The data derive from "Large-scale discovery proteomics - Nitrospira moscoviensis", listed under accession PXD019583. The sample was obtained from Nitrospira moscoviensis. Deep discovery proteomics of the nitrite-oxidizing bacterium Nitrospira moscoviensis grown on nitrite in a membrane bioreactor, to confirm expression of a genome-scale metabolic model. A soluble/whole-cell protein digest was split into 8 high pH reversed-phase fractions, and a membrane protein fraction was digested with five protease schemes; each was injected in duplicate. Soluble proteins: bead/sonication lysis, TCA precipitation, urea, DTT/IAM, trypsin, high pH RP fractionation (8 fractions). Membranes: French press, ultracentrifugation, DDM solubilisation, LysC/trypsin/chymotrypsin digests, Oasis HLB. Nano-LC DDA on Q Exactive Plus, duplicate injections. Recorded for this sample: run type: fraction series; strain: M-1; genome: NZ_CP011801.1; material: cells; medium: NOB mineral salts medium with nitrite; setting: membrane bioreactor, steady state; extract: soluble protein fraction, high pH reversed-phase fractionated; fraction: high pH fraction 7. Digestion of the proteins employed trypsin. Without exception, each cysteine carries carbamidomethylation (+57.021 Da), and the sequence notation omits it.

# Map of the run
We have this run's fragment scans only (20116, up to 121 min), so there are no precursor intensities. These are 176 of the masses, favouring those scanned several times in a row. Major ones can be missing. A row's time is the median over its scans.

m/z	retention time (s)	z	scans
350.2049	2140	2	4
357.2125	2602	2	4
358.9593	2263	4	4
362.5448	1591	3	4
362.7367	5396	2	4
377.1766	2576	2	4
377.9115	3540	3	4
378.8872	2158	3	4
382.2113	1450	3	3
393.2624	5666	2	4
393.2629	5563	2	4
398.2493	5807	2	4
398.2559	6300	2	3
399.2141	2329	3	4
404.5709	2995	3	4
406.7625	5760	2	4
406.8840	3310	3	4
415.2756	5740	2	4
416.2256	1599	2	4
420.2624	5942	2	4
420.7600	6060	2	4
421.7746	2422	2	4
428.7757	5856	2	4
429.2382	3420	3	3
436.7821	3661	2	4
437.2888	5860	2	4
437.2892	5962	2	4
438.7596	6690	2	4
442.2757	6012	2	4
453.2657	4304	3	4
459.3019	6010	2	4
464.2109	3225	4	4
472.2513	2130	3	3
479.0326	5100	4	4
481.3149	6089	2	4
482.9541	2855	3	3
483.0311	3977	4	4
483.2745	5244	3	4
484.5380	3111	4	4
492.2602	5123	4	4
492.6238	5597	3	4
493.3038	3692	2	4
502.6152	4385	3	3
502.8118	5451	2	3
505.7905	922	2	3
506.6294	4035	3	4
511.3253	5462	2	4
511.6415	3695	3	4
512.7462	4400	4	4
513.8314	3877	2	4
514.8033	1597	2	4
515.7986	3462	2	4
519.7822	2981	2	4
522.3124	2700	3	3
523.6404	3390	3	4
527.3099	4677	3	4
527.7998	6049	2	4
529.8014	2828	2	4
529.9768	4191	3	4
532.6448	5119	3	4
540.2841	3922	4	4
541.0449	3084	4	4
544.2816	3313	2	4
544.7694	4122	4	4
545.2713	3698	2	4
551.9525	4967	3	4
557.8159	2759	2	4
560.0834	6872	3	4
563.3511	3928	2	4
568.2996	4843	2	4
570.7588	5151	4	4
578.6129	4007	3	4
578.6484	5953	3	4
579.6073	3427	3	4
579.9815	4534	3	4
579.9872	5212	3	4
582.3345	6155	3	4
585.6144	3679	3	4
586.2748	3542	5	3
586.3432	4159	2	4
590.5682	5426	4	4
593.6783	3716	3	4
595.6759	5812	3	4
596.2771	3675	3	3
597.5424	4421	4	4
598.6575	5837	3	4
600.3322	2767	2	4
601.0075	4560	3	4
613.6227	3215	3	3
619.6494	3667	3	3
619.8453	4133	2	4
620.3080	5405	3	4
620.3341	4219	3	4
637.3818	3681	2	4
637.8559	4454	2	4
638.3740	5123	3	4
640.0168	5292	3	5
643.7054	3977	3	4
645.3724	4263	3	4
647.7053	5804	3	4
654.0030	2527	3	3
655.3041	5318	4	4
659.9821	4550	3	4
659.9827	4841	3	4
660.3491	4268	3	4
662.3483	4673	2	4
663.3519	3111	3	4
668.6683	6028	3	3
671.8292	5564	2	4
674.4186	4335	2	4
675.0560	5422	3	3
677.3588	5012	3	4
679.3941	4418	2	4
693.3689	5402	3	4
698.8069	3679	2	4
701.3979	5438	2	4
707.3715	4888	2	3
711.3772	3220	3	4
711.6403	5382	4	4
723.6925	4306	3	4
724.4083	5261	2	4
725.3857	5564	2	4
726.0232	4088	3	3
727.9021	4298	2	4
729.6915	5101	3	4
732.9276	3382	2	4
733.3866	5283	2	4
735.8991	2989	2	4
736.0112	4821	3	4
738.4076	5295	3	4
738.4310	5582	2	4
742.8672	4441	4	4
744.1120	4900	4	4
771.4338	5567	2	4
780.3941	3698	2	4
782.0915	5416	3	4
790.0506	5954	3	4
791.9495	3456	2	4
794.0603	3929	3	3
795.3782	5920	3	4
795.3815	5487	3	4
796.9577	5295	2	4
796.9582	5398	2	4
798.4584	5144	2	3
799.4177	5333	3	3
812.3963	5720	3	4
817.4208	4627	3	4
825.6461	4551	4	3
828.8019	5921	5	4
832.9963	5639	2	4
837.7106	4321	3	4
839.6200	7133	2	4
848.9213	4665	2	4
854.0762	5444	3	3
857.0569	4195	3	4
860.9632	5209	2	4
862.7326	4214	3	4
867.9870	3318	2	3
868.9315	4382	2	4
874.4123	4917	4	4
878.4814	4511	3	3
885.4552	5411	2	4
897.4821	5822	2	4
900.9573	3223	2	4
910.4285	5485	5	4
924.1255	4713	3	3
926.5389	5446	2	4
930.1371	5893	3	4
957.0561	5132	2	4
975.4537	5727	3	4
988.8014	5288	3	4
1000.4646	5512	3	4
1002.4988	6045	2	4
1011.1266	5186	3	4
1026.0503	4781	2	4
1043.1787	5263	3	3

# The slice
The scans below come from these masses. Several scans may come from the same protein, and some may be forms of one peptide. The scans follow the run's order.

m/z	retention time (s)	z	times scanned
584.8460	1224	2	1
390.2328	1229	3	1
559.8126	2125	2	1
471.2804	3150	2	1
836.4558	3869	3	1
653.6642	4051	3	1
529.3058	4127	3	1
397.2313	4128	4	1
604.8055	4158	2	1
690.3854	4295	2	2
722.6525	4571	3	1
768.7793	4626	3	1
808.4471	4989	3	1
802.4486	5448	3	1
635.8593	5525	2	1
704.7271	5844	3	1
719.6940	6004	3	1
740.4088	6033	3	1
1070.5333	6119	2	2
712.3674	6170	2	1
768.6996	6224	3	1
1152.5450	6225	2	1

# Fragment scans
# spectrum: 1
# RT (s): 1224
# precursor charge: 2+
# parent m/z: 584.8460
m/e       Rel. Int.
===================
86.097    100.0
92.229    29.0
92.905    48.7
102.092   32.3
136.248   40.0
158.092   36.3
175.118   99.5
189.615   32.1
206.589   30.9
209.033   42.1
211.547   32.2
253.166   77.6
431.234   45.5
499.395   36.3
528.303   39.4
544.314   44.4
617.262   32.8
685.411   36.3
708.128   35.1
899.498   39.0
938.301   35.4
Proposed peptides:
- LRQNLIAQGR - 99%
Fragment matches:
mz,ion
175.118,y1
431.234,y4
544.314,y5
899.498,y8
528.303,y9^2+
158.092,y1-NH3
253.166,b2-NH3
86.097,imm L/I

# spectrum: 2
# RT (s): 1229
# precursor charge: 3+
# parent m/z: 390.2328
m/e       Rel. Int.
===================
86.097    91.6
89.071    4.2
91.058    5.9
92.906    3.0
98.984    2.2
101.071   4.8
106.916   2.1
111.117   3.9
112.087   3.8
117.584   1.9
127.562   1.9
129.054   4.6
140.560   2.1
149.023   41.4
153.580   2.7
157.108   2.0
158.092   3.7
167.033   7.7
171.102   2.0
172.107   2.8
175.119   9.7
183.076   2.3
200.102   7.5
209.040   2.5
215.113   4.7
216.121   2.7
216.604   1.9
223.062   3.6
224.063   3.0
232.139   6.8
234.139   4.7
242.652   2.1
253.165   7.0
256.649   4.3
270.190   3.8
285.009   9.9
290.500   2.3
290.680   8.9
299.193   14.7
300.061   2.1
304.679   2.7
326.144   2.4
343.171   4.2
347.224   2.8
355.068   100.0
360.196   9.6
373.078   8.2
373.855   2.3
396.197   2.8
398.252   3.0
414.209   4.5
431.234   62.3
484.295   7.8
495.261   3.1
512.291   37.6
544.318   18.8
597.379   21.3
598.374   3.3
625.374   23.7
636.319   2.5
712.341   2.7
The same neutral mass as scan 1, at another charge and at about the same time. Shared peaks include scan 1's y1, y4 and y5.
Proposed peptides:
- LRQNLIAQGR - 99%
Fragment matches:
mz,ion
175.119,y1
232.139,y2
360.196,y3
431.234,y4
216.121,y4^2+
544.318,y5
270.190,b2
398.252,b3
512.291,b4
256.649,b4^2+
625.374,b5
157.108,y1-H2O
158.092,y1-NH3
215.113,y2-NH3
343.171,y3-NH3
414.209,y4-NH3
253.165,b2-NH3
495.261,b4-NH3
304.679,b5-NH3^2+
484.295,a4
597.379,a5
172.107,int. AQ-CO
200.102,int. AQ
86.097,imm L/I
101.071,imm Q
112.087,imm R-NH3

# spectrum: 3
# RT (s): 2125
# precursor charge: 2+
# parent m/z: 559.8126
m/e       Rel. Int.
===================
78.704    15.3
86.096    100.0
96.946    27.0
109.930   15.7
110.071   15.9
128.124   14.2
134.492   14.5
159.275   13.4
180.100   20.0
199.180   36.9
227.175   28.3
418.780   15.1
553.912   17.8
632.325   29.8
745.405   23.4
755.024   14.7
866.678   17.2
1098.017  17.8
Proposed peptides:
- ILM(+15.99)IAGTAGAGK - 60%
Fragment matches:
mz,ion
632.325,y8
227.175,b2
199.180,a2
86.096,imm L/I

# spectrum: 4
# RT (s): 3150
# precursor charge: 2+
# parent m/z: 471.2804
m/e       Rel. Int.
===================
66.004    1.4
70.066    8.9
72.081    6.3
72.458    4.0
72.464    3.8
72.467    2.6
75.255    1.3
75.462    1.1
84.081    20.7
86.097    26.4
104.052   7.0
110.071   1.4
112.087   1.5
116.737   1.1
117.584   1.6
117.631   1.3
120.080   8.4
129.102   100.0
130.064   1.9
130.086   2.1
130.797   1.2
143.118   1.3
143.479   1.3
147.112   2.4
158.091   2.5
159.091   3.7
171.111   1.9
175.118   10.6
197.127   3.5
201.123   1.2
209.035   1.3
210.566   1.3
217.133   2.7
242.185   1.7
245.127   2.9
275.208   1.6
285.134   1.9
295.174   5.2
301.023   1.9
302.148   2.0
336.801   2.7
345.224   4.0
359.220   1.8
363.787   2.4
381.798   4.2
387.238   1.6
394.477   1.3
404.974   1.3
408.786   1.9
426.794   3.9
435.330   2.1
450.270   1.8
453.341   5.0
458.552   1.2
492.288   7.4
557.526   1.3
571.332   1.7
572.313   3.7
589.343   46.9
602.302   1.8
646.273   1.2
Proposed peptides:
- (-17.03)-QLKPFGIR - 99%
Fragment matches:
mz,ion
175.118,y1
345.224,y3
492.288,y4
589.343,y5
295.174,y5^2+
359.220,y6^2+
450.270,b4
158.091,y1-NH3
572.313,y5-NH3
197.127,a2
302.148,int. PFG
70.066,imm P
84.081,imm K-NH3
86.097,imm L/I
112.087,imm R-NH3
120.080,imm F

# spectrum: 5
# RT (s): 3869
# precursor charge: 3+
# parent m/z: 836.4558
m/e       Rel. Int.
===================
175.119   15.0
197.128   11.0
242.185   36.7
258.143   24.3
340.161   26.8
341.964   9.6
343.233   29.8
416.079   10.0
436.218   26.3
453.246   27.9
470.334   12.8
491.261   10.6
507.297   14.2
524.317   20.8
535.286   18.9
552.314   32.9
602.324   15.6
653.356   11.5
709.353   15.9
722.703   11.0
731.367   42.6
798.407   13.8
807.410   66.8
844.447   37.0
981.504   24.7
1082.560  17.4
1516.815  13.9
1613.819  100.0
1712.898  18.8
Proposed peptides:
- IKTPGGQLVPVSTFTHIETGTAPR - 90%
Fragment matches:
mz,ion
175.119,y1
602.324,y6
731.367,y7
844.447,y8
981.504,y9
491.261,y9^2+
1082.560,y10
709.353,y13^2+
1613.819,y15
807.410,y15^2+
1712.898,y16
242.185,b2
343.233,b3
798.407,y15-H2O^2+
197.128,int. VP
340.161,int. PGGQ
453.246,int. PGGQL
552.314,int. PGGQLV

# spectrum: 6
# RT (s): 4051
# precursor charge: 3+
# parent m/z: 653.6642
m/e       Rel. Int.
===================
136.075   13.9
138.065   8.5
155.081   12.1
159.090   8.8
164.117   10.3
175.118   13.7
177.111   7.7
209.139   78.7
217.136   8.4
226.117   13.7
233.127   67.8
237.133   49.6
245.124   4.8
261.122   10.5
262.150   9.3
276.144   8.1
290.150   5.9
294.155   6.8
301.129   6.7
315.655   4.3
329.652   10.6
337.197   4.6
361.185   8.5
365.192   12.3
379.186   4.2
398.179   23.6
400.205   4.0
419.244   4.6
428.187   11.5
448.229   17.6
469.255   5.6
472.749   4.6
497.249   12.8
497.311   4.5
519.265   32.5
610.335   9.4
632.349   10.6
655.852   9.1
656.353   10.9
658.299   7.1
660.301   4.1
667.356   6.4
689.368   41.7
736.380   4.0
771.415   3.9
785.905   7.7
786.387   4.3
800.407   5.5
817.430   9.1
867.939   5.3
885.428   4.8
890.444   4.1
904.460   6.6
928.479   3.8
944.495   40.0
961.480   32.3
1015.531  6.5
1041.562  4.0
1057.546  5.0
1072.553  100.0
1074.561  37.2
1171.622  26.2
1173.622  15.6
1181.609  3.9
Proposed peptides:
- AGPYPYHVLGSQGLAWSR - 99%
Fragment matches:
mz,ion
175.118,y1
262.150,y2
448.229,y3
519.265,y4
632.349,y5
689.368,y6
817.430,y7
904.460,y8
961.480,y9
1074.561,y10
1173.622,y11
655.852,y12^2+
785.905,y14^2+
226.117,b3
885.428,b8
245.124,y2-NH3
800.407,y7-NH3
1057.546,y10-NH3
398.179,int. PYH
497.249,int. PYHV
610.335,int. PYHVL
658.299,int. PYPYH
667.356,int. PYHVLG
136.075,imm Y
159.090,imm W
656.353,y12^2+ 13C

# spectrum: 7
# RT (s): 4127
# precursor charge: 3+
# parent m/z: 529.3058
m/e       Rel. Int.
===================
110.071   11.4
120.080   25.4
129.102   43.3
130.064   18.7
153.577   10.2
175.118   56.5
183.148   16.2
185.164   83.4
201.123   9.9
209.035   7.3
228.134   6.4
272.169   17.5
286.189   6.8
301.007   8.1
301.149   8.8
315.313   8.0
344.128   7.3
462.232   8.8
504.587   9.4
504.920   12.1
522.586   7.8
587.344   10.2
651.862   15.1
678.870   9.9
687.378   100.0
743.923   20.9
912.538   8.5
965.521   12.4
Proposed peptides:
- VIAEMIRDELLKR - 90%
Fragment matches:
mz,ion
175.118,y1
587.344,y9^2+
651.862,y10^2+
687.378,y11^2+
743.923,y12^2+
286.189,y2-NH3
678.870,y11-NH3^2+
185.164,a2

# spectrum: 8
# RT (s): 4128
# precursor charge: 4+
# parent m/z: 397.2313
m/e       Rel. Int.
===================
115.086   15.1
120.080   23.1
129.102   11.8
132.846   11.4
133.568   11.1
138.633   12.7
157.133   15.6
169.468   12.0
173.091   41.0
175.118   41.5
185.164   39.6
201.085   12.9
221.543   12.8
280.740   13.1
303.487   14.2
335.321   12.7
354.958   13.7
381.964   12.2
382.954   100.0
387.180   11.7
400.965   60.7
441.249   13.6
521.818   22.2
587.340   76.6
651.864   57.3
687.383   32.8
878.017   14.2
Same neutral mass as scan 7, at another charge and at about the same time. Shared peaks include that scan's y1, y9^2+, y10^2+ and y11^2+.
Proposed peptides:
- VIAEMIRDELLKR - 90%
Fragment matches:
mz,ion
175.118,y1
521.818,y8^2+
587.340,y9^2+
651.864,y10^2+
687.383,y11^2+
185.164,a2

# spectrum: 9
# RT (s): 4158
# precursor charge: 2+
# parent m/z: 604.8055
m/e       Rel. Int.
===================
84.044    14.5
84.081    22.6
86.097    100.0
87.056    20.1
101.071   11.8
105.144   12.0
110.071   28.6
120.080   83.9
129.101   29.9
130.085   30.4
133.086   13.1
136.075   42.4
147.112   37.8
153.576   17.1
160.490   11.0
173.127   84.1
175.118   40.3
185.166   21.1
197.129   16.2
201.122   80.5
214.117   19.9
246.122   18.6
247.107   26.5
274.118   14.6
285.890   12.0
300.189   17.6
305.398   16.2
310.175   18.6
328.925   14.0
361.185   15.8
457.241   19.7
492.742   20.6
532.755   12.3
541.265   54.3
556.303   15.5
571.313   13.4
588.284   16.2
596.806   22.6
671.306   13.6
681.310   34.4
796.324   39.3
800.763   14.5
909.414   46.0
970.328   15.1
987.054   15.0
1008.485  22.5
Proposed peptides:
- SLVLDFNMNR - 90%
Fragment matches:
mz,ion
175.118,y1
681.310,y5
909.414,y7
1008.485,y8
201.122,b2
300.189,b3
173.127,a2
86.097,imm L/I
87.056,imm N
120.080,imm F

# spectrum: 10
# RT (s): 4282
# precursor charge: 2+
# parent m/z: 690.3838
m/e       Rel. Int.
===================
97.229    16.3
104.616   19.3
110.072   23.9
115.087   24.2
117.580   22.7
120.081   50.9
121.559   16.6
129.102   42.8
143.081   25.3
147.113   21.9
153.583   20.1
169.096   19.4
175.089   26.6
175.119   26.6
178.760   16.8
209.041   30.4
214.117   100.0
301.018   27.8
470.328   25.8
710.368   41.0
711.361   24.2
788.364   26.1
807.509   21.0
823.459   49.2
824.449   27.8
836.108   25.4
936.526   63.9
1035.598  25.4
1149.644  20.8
Proposed peptides: unknown

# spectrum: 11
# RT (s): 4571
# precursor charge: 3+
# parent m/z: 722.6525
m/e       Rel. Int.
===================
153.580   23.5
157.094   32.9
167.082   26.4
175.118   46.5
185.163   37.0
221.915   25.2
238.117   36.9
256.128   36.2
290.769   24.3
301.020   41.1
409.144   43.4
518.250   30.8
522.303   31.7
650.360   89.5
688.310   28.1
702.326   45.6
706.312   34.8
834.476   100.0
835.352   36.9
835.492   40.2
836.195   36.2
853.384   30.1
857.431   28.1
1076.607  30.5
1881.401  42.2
Proposed peptides: no reliable match

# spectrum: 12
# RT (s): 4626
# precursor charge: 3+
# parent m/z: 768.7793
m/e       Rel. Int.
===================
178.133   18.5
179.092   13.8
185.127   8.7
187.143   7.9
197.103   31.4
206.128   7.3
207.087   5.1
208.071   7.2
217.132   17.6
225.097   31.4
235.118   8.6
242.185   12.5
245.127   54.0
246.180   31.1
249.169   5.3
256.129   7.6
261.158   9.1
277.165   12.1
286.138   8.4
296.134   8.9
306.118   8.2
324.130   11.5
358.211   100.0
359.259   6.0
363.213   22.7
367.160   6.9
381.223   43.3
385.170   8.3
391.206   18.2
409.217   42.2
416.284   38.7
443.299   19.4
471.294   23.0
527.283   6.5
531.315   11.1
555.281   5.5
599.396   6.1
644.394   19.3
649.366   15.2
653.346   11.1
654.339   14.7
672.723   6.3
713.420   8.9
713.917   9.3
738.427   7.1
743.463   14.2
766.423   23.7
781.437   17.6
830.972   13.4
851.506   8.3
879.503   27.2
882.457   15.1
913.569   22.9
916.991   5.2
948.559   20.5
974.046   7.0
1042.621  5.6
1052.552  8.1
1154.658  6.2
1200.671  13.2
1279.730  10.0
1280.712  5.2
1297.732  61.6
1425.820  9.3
Proposed peptides:
- LASHPFLIKPGTEGLVIDGLVK - 99%
Fragment matches:
mz,ion
246.180,y2
359.259,y3
416.284,y4
531.315,y5
644.394,y6
743.463,y7
913.569,y9
1042.621,y10
1200.671,y12
1297.732,y13
649.366,y13^2+
1425.820,y14
713.420,y14^2+
948.559,y18^2+
185.127,b2
409.217,b4
653.346,b6
766.423,b7
879.503,b8
781.437,b15^2+
830.972,b16^2+
1279.730,y13-H2O
1280.712,y13-NH3
391.206,b4-H2O
381.223,a4
738.427,a7
851.506,a8
197.103,int. SH-CO
207.087,int. SH-H2O
217.132,int. PF-CO
225.097,int. SH
235.118,int. HP
242.185,int. IK
245.127,int. PF
256.129,int. PGT
261.158,int. FL
286.138,int. IDG
296.134,int. ASH
358.211,int. PFL
385.170,int. PGTE
471.294,int. PFLI
713.917,y14^2+ 13C

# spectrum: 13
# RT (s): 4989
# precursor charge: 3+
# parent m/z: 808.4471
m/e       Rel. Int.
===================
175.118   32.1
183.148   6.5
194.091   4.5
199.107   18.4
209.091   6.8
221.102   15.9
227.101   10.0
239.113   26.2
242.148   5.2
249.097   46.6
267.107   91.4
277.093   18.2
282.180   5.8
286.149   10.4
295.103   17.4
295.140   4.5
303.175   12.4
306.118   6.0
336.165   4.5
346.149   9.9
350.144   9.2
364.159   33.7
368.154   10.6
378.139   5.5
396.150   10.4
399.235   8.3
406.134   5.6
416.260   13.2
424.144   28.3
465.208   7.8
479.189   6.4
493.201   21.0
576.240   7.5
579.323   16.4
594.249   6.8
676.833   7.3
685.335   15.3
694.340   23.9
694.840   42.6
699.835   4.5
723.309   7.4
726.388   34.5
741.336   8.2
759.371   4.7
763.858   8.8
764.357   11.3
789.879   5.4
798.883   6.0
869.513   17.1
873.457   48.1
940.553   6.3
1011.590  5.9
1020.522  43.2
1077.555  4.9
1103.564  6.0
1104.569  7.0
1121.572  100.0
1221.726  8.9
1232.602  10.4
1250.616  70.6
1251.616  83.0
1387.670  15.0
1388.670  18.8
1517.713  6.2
Proposed peptides:
- KLVDIGCPAVM(+15.99)PLAAPIGSGLGIR with an M+2 precursor - 55%
Fragment matches:
mz,ion
175.118,y1
869.513,y9
940.553,y10
1011.590,y11
1221.726,y13

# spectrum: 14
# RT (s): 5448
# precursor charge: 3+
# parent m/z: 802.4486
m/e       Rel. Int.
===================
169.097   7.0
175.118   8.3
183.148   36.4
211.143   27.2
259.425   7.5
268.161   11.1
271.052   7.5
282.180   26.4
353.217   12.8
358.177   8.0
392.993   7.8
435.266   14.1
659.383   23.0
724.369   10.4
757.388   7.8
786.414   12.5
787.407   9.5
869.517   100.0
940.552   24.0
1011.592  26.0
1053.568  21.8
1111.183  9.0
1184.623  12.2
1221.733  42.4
Proposed peptides:
- KLVDIGCPAVMPLAAPIGSGLGIR - 90%
Fragment matches:
mz,ion
175.118,y1
659.383,y7
869.517,y9
435.266,y9^2+
940.552,y10
1011.592,y11
1221.733,y13
786.414,b7
1053.568,b10
1184.623,b11
169.097,int. PA
183.148,int. PL-CO
211.143,int. PL
282.180,int. PLA
353.217,int. PLAA

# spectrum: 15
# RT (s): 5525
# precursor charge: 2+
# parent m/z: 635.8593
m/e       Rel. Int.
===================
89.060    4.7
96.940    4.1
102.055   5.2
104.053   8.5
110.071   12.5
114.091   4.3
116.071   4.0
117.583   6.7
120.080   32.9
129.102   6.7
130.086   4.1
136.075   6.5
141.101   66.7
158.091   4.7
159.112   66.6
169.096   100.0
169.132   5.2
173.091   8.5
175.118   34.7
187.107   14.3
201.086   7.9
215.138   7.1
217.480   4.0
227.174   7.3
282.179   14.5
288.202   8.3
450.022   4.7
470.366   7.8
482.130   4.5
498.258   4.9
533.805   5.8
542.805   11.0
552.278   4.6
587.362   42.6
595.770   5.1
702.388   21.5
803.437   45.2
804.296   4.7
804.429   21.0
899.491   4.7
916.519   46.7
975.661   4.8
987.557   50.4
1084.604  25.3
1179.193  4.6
Proposed peptides:
- SVPALTDWLLR - 99%
Fragment matches:
mz,ion
175.118,y1
288.202,y2
587.362,y4
702.388,y5
803.437,y6
916.519,y7
987.557,y8
1084.604,y9
542.805,y9^2+
187.107,b2
158.091,y1-NH3
899.491,y7-NH3
533.805,y9-H2O^2+
169.096,b2-H2O
159.112,a2
215.138,int. LT
227.174,int. LL
282.179,int. PAL

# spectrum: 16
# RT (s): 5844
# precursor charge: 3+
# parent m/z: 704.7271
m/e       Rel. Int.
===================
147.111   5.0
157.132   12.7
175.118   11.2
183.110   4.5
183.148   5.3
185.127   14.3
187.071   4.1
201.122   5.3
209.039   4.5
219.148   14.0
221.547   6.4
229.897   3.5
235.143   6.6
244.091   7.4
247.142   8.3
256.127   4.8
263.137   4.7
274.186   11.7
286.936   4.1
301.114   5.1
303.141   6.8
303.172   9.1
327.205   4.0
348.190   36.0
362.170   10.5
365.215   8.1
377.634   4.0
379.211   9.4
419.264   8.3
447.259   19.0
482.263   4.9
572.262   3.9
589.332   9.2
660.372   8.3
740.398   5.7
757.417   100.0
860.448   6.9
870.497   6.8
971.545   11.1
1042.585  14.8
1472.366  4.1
Proposed peptides:
- ALYVIGENPLATLPASVEVR - 99%
Fragment matches:
mz,ion
175.118,y1
274.186,y2
589.332,y5
660.372,y6
757.417,y7
379.211,y7^2+
870.497,y8
971.545,y9
1042.585,y10
185.127,b2
348.190,b3
447.259,b4
860.448,b8
740.398,y7-NH3
157.132,a2
419.264,a4
187.071,int. GE
235.143,int. YV-CO
244.091,int. EN
256.127,int. PAS
263.137,int. YV
301.114,int. GEN

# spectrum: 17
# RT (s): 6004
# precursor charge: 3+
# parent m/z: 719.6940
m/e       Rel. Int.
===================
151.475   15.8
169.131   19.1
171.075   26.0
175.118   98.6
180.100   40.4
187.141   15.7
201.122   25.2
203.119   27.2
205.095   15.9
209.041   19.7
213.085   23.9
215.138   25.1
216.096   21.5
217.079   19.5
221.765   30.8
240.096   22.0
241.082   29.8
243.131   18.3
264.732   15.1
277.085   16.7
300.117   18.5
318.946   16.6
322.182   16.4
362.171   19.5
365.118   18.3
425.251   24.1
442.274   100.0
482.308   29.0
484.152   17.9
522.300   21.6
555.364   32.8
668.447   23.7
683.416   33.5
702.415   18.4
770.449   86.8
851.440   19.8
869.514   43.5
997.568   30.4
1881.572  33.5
Proposed peptides:
- STELM(+15.99)YGDVFGAVSQIPGLR with an M+1 precursor - 90%
Fragment matches:
mz,ion
175.118,y1
442.274,y4
555.364,y5
683.416,y6
770.449,y7
869.514,y8
997.568,y10
425.251,y4-NH3
171.075,b2-H2O
300.117,b3-H2O
205.095,int. FG
215.138,int. EL-CO
216.096,int. SQ
243.131,int. EL
362.171,int. DVF

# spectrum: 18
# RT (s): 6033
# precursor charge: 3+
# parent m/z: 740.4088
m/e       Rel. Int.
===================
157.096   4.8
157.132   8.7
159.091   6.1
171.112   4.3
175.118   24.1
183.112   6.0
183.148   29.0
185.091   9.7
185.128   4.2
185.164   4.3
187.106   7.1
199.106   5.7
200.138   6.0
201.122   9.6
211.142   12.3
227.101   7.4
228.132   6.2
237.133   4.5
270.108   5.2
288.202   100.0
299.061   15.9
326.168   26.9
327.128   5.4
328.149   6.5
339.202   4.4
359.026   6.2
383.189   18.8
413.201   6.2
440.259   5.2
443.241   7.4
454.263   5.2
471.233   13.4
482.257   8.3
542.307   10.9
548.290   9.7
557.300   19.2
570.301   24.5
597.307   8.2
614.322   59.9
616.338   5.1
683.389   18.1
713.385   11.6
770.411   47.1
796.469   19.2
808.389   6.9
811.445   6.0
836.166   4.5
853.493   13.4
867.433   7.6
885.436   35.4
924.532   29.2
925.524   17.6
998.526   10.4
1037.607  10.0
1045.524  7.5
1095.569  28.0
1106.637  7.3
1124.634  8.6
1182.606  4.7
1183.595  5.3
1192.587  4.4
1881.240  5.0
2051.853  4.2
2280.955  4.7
Proposed peptides:
- GLYHVLLGALSPLDGVGPGDIR - 99%
Fragment matches:
mz,ion
175.118,y1
288.202,y2
557.300,y5
614.322,y6
713.385,y7
770.411,y8
885.436,y9
998.526,y10
1095.569,y11
548.290,y11^2+
1182.606,y12
171.112,b2
471.233,b4
570.301,b5
683.389,b6
796.469,b7
853.493,b8
924.532,b9
1037.607,b10
1124.634,b11
867.433,y9-H2O
1106.637,b11-H2O
443.241,a4
542.307,a5
157.096,int. GV
157.132,int. AL-CO
183.112,int. LS-H2O
183.148,int. PL-CO
185.091,int. SP
185.128,int. AL
201.122,int. LS
211.142,int. PL
237.133,int. HV
270.108,int. PGD
326.168,int. PLD
327.128,int. GPGD
383.189,int. PLDG
413.201,int. SPLD
482.257,int. PLDGV

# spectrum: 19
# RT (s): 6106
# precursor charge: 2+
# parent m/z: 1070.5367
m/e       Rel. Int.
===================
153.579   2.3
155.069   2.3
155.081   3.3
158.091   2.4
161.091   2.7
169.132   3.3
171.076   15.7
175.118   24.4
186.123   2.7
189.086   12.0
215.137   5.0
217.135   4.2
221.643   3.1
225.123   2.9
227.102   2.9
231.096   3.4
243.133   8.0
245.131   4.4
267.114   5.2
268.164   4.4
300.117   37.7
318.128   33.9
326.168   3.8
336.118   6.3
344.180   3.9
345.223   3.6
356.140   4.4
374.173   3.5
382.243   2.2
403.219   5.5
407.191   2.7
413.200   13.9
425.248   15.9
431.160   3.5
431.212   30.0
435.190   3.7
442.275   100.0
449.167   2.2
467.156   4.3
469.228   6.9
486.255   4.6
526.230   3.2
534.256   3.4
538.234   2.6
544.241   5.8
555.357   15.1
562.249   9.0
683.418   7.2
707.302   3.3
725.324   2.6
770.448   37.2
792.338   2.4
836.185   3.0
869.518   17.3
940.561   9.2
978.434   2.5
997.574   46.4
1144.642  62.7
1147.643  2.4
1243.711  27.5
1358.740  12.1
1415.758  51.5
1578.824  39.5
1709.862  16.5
Proposed peptides:
- STELMYGDVFGAVSQIPGLR - 99%
Fragment matches:
mz,ion
175.118,y1
345.223,y3
442.275,y4
555.357,y5
683.418,y6
770.448,y7
869.518,y8
940.561,y9
997.574,y10
1144.642,y11
1243.711,y12
1358.740,y13
1415.758,y14
1578.824,y15
1709.862,y16
189.086,b2
318.128,b3
431.212,b4
562.249,b5
158.091,y1-NH3
425.248,y4-NH3
171.076,b2-H2O
300.117,b3-H2O
413.200,b4-H2O
544.241,b5-H2O
707.302,b6-H2O
161.091,a2
403.219,a4
534.256,a5
155.081,int. PG
215.137,int. EL-CO
217.135,int. LM-CO
225.123,int. EL-H2O
231.096,int. TE
243.133,int. EL
245.131,int. LM
268.164,int. IPG
326.168,int. TEL-H2O
336.118,int. YGD
344.180,int. TEL
374.173,int. ELM
467.156,int. MYGD

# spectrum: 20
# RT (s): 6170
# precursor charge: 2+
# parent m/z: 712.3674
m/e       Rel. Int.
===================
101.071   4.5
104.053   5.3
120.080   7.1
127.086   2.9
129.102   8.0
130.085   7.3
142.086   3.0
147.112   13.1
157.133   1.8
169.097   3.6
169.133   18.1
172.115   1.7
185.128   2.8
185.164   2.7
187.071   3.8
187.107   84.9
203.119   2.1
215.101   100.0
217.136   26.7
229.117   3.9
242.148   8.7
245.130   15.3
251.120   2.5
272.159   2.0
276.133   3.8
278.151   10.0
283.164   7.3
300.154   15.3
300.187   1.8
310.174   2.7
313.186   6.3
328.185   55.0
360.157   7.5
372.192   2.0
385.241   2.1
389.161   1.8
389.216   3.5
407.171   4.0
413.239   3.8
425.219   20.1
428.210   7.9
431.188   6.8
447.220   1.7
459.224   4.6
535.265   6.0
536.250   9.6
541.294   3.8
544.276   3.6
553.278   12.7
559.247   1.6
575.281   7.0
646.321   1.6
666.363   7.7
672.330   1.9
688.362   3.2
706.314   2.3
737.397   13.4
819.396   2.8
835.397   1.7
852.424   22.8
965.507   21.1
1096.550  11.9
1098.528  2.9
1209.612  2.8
Proposed peptides:
- DVLMIDALQFMK - 99%
Fragment matches:
mz,ion
147.112,y1
278.151,y2
425.219,y3
553.278,y4
666.363,y5
737.397,y6
852.424,y7
965.507,y8
1096.550,y9
215.101,b2
328.185,b3
459.224,b4
129.102,y1-H2O
130.085,y1-NH3
535.265,y4-H2O
536.250,y4-NH3
835.397,y7-NH3
310.174,b3-H2O
187.107,a2
300.187,a3
157.133,int. AL-CO
185.128,int. AL
187.071,int. DA
217.136,int. LM-CO
229.117,int. ID
242.148,int. LQ
245.130,int. LM
276.133,int. QF
300.154,int. IDA
313.186,int. ALQ
360.157,int. MID
389.216,int. LQF
407.171,int. QFM
413.239,int. IDAL
428.210,int. DALQ
101.071,imm Q
104.053,imm M
120.080,imm F

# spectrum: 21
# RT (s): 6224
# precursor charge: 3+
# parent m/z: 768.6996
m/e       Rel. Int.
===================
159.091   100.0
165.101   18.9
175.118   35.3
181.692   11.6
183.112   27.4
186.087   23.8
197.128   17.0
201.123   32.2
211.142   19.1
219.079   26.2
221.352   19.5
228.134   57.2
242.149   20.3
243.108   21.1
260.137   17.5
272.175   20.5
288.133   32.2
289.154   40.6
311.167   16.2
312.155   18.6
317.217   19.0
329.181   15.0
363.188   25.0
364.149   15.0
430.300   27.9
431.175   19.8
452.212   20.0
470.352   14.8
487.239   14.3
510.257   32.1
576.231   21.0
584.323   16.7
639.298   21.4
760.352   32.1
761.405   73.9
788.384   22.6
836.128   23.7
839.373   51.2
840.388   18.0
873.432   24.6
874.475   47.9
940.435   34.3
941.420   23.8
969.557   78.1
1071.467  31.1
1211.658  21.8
Proposed peptides:
- LSEFNITWLQMTAEEFSEK with an M+1 precursor - 85%
Fragment matches:
mz,ion
363.188,y3
510.257,y4
639.298,y5
839.373,y7
940.435,y8
1071.467,y9
201.123,b2
183.112,b2-H2O
312.155,b3-H2O
788.384,b7-NH3
329.181,int. NIT
364.149,int. SEF
431.175,int. TAEE
159.091,imm W

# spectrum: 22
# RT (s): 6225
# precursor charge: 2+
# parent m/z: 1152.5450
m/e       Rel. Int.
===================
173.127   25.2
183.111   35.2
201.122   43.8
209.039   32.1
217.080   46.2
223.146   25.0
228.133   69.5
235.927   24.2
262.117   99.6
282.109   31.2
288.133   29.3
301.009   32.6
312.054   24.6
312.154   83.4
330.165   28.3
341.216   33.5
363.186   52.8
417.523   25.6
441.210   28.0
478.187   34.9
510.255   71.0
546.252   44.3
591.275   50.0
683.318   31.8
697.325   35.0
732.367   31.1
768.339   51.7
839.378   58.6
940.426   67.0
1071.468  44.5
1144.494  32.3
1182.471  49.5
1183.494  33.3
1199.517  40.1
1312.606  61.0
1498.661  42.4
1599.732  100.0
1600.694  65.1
Proposed peptides:
- LSEFNITWLQMTAEEFSEK with an M+1 precursor - 99%
Fragment matches:
mz,ion
363.186,y3
510.255,y4
768.339,y6
839.378,y7
940.426,y8
1071.468,y9
1199.517,y10
1312.606,y11
1599.732,y13
201.122,b2
330.165,b3
591.275,b5
183.111,b2-H2O
312.154,b3-H2O
173.127,a2
217.080,int. SE
228.133,int. NI
262.117,int. FN
288.133,int. TW

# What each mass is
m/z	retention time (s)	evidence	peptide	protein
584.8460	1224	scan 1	LRQNLIAQGR	Na+-translocating membrane potential-generating system MpsC domain-containing protein (A0A0K2GJU0)
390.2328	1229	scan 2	LRQNLIAQGR	Na+-translocating membrane potential-generating system MpsC domain-containing protein (A0A0K2GJU0)
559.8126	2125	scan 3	ILM(+15.99)IAGTAGAGK (uncertain)	Novel STAND NTPase 5 domain-containing protein (A0A0K2G995), if the peptide is right
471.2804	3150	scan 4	(-17.03)-QLKPFGIR	recR
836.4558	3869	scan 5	IKTPGGQLVPVSTFTHIETGTAPR	Multidrug efflux system protein (A0A0K2G680)
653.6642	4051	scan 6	AGPYPYHVLGSQGLAWSR	Novel STAND NTPase 5 domain-containing protein (A0A0K2G995)
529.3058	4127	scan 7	VIAEMIRDELLKR	Novel STAND NTPase 5 domain-containing protein (A0A0K2G995)
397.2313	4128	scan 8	VIAEMIRDELLKR	Novel STAND NTPase 5 domain-containing protein (A0A0K2G995)
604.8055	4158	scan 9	SLVLDFNMNR	Putative NADH-quinone oxidoreductase, subunit G (A0A0K2G6N0)
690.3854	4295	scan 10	no label	-
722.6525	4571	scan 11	no label	-
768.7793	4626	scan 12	LASHPFLIKPGTEGLVIDGLVK	Putative NADH-quinone oxidoreductase, subunit G (A0A0K2G6N0)
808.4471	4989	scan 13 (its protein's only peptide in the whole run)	KLVDIGCPAVM(+15.99)PLAAPIGSGLGIR with an M+2 precursor (uncertain)	thiG, if the peptide is right (rests on one peptide)
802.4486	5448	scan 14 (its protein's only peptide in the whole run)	KLVDIGCPAVMPLAAPIGSGLGIR	thiG (rests on one peptide)
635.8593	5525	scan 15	SVPALTDWLLR	Multidrug efflux system protein (A0A0K2G680)
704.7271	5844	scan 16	ALYVIGENPLATLPASVEVR	Putative NADH-quinone oxidoreductase, subunit G (A0A0K2G6N0)
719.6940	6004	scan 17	STELM(+15.99)YGDVFGAVSQIPGLR with an M+1 precursor	Multidrug efflux system protein (A0A0K2G680)
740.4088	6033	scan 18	GLYHVLLGALSPLDGVGPGDIR	recR
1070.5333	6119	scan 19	STELMYGDVFGAVSQIPGLR	Multidrug efflux system protein (A0A0K2G680)
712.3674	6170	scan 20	DVLMIDALQFMK	Putative NADH-quinone oxidoreductase, subunit G (A0A0K2G6N0)
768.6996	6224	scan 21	LSEFNITWLQMTAEEFSEK with an M+1 precursor	Novel STAND NTPase 5 domain-containing protein (A0A0K2G995)
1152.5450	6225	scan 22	LSEFNITWLQMTAEEFSEK with an M+1 precursor	Novel STAND NTPase 5 domain-containing protein (A0A0K2G995)

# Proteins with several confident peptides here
- Scans 4 and 18: 2 peptides of Recombination protein RecR (recR, A0A0K2G6P5). These scans cover residues 104-125 and 161-168 of its 200 residues.
- Scans 5, 15, 17 and 19: 3 peptides of Multidrug efflux system protein (NITMOv2_0022, A0A0K2G680). These scans cover residues 151-161, 619-638 and 763-786 of its 1031 residues.
- Scans 6, 7, 8, 21 and 22: 3 peptides of Novel STAND NTPase 5 domain-containing protein (NITMOv2_0746, A0A0K2G995). These scans cover residues 263-281, 611-623 and 765-782 of its 836 residues. Scan 3 may belong here too.
- Scans 9, 12, 16 and 20: 4 peptides of Putative NADH-quinone oxidoreductase, subunit G (NITMOv2_0163, A0A0K2G6N0). These scans cover residues 149-158, 171-182, 443-464 and 629-648 of its 901 residues.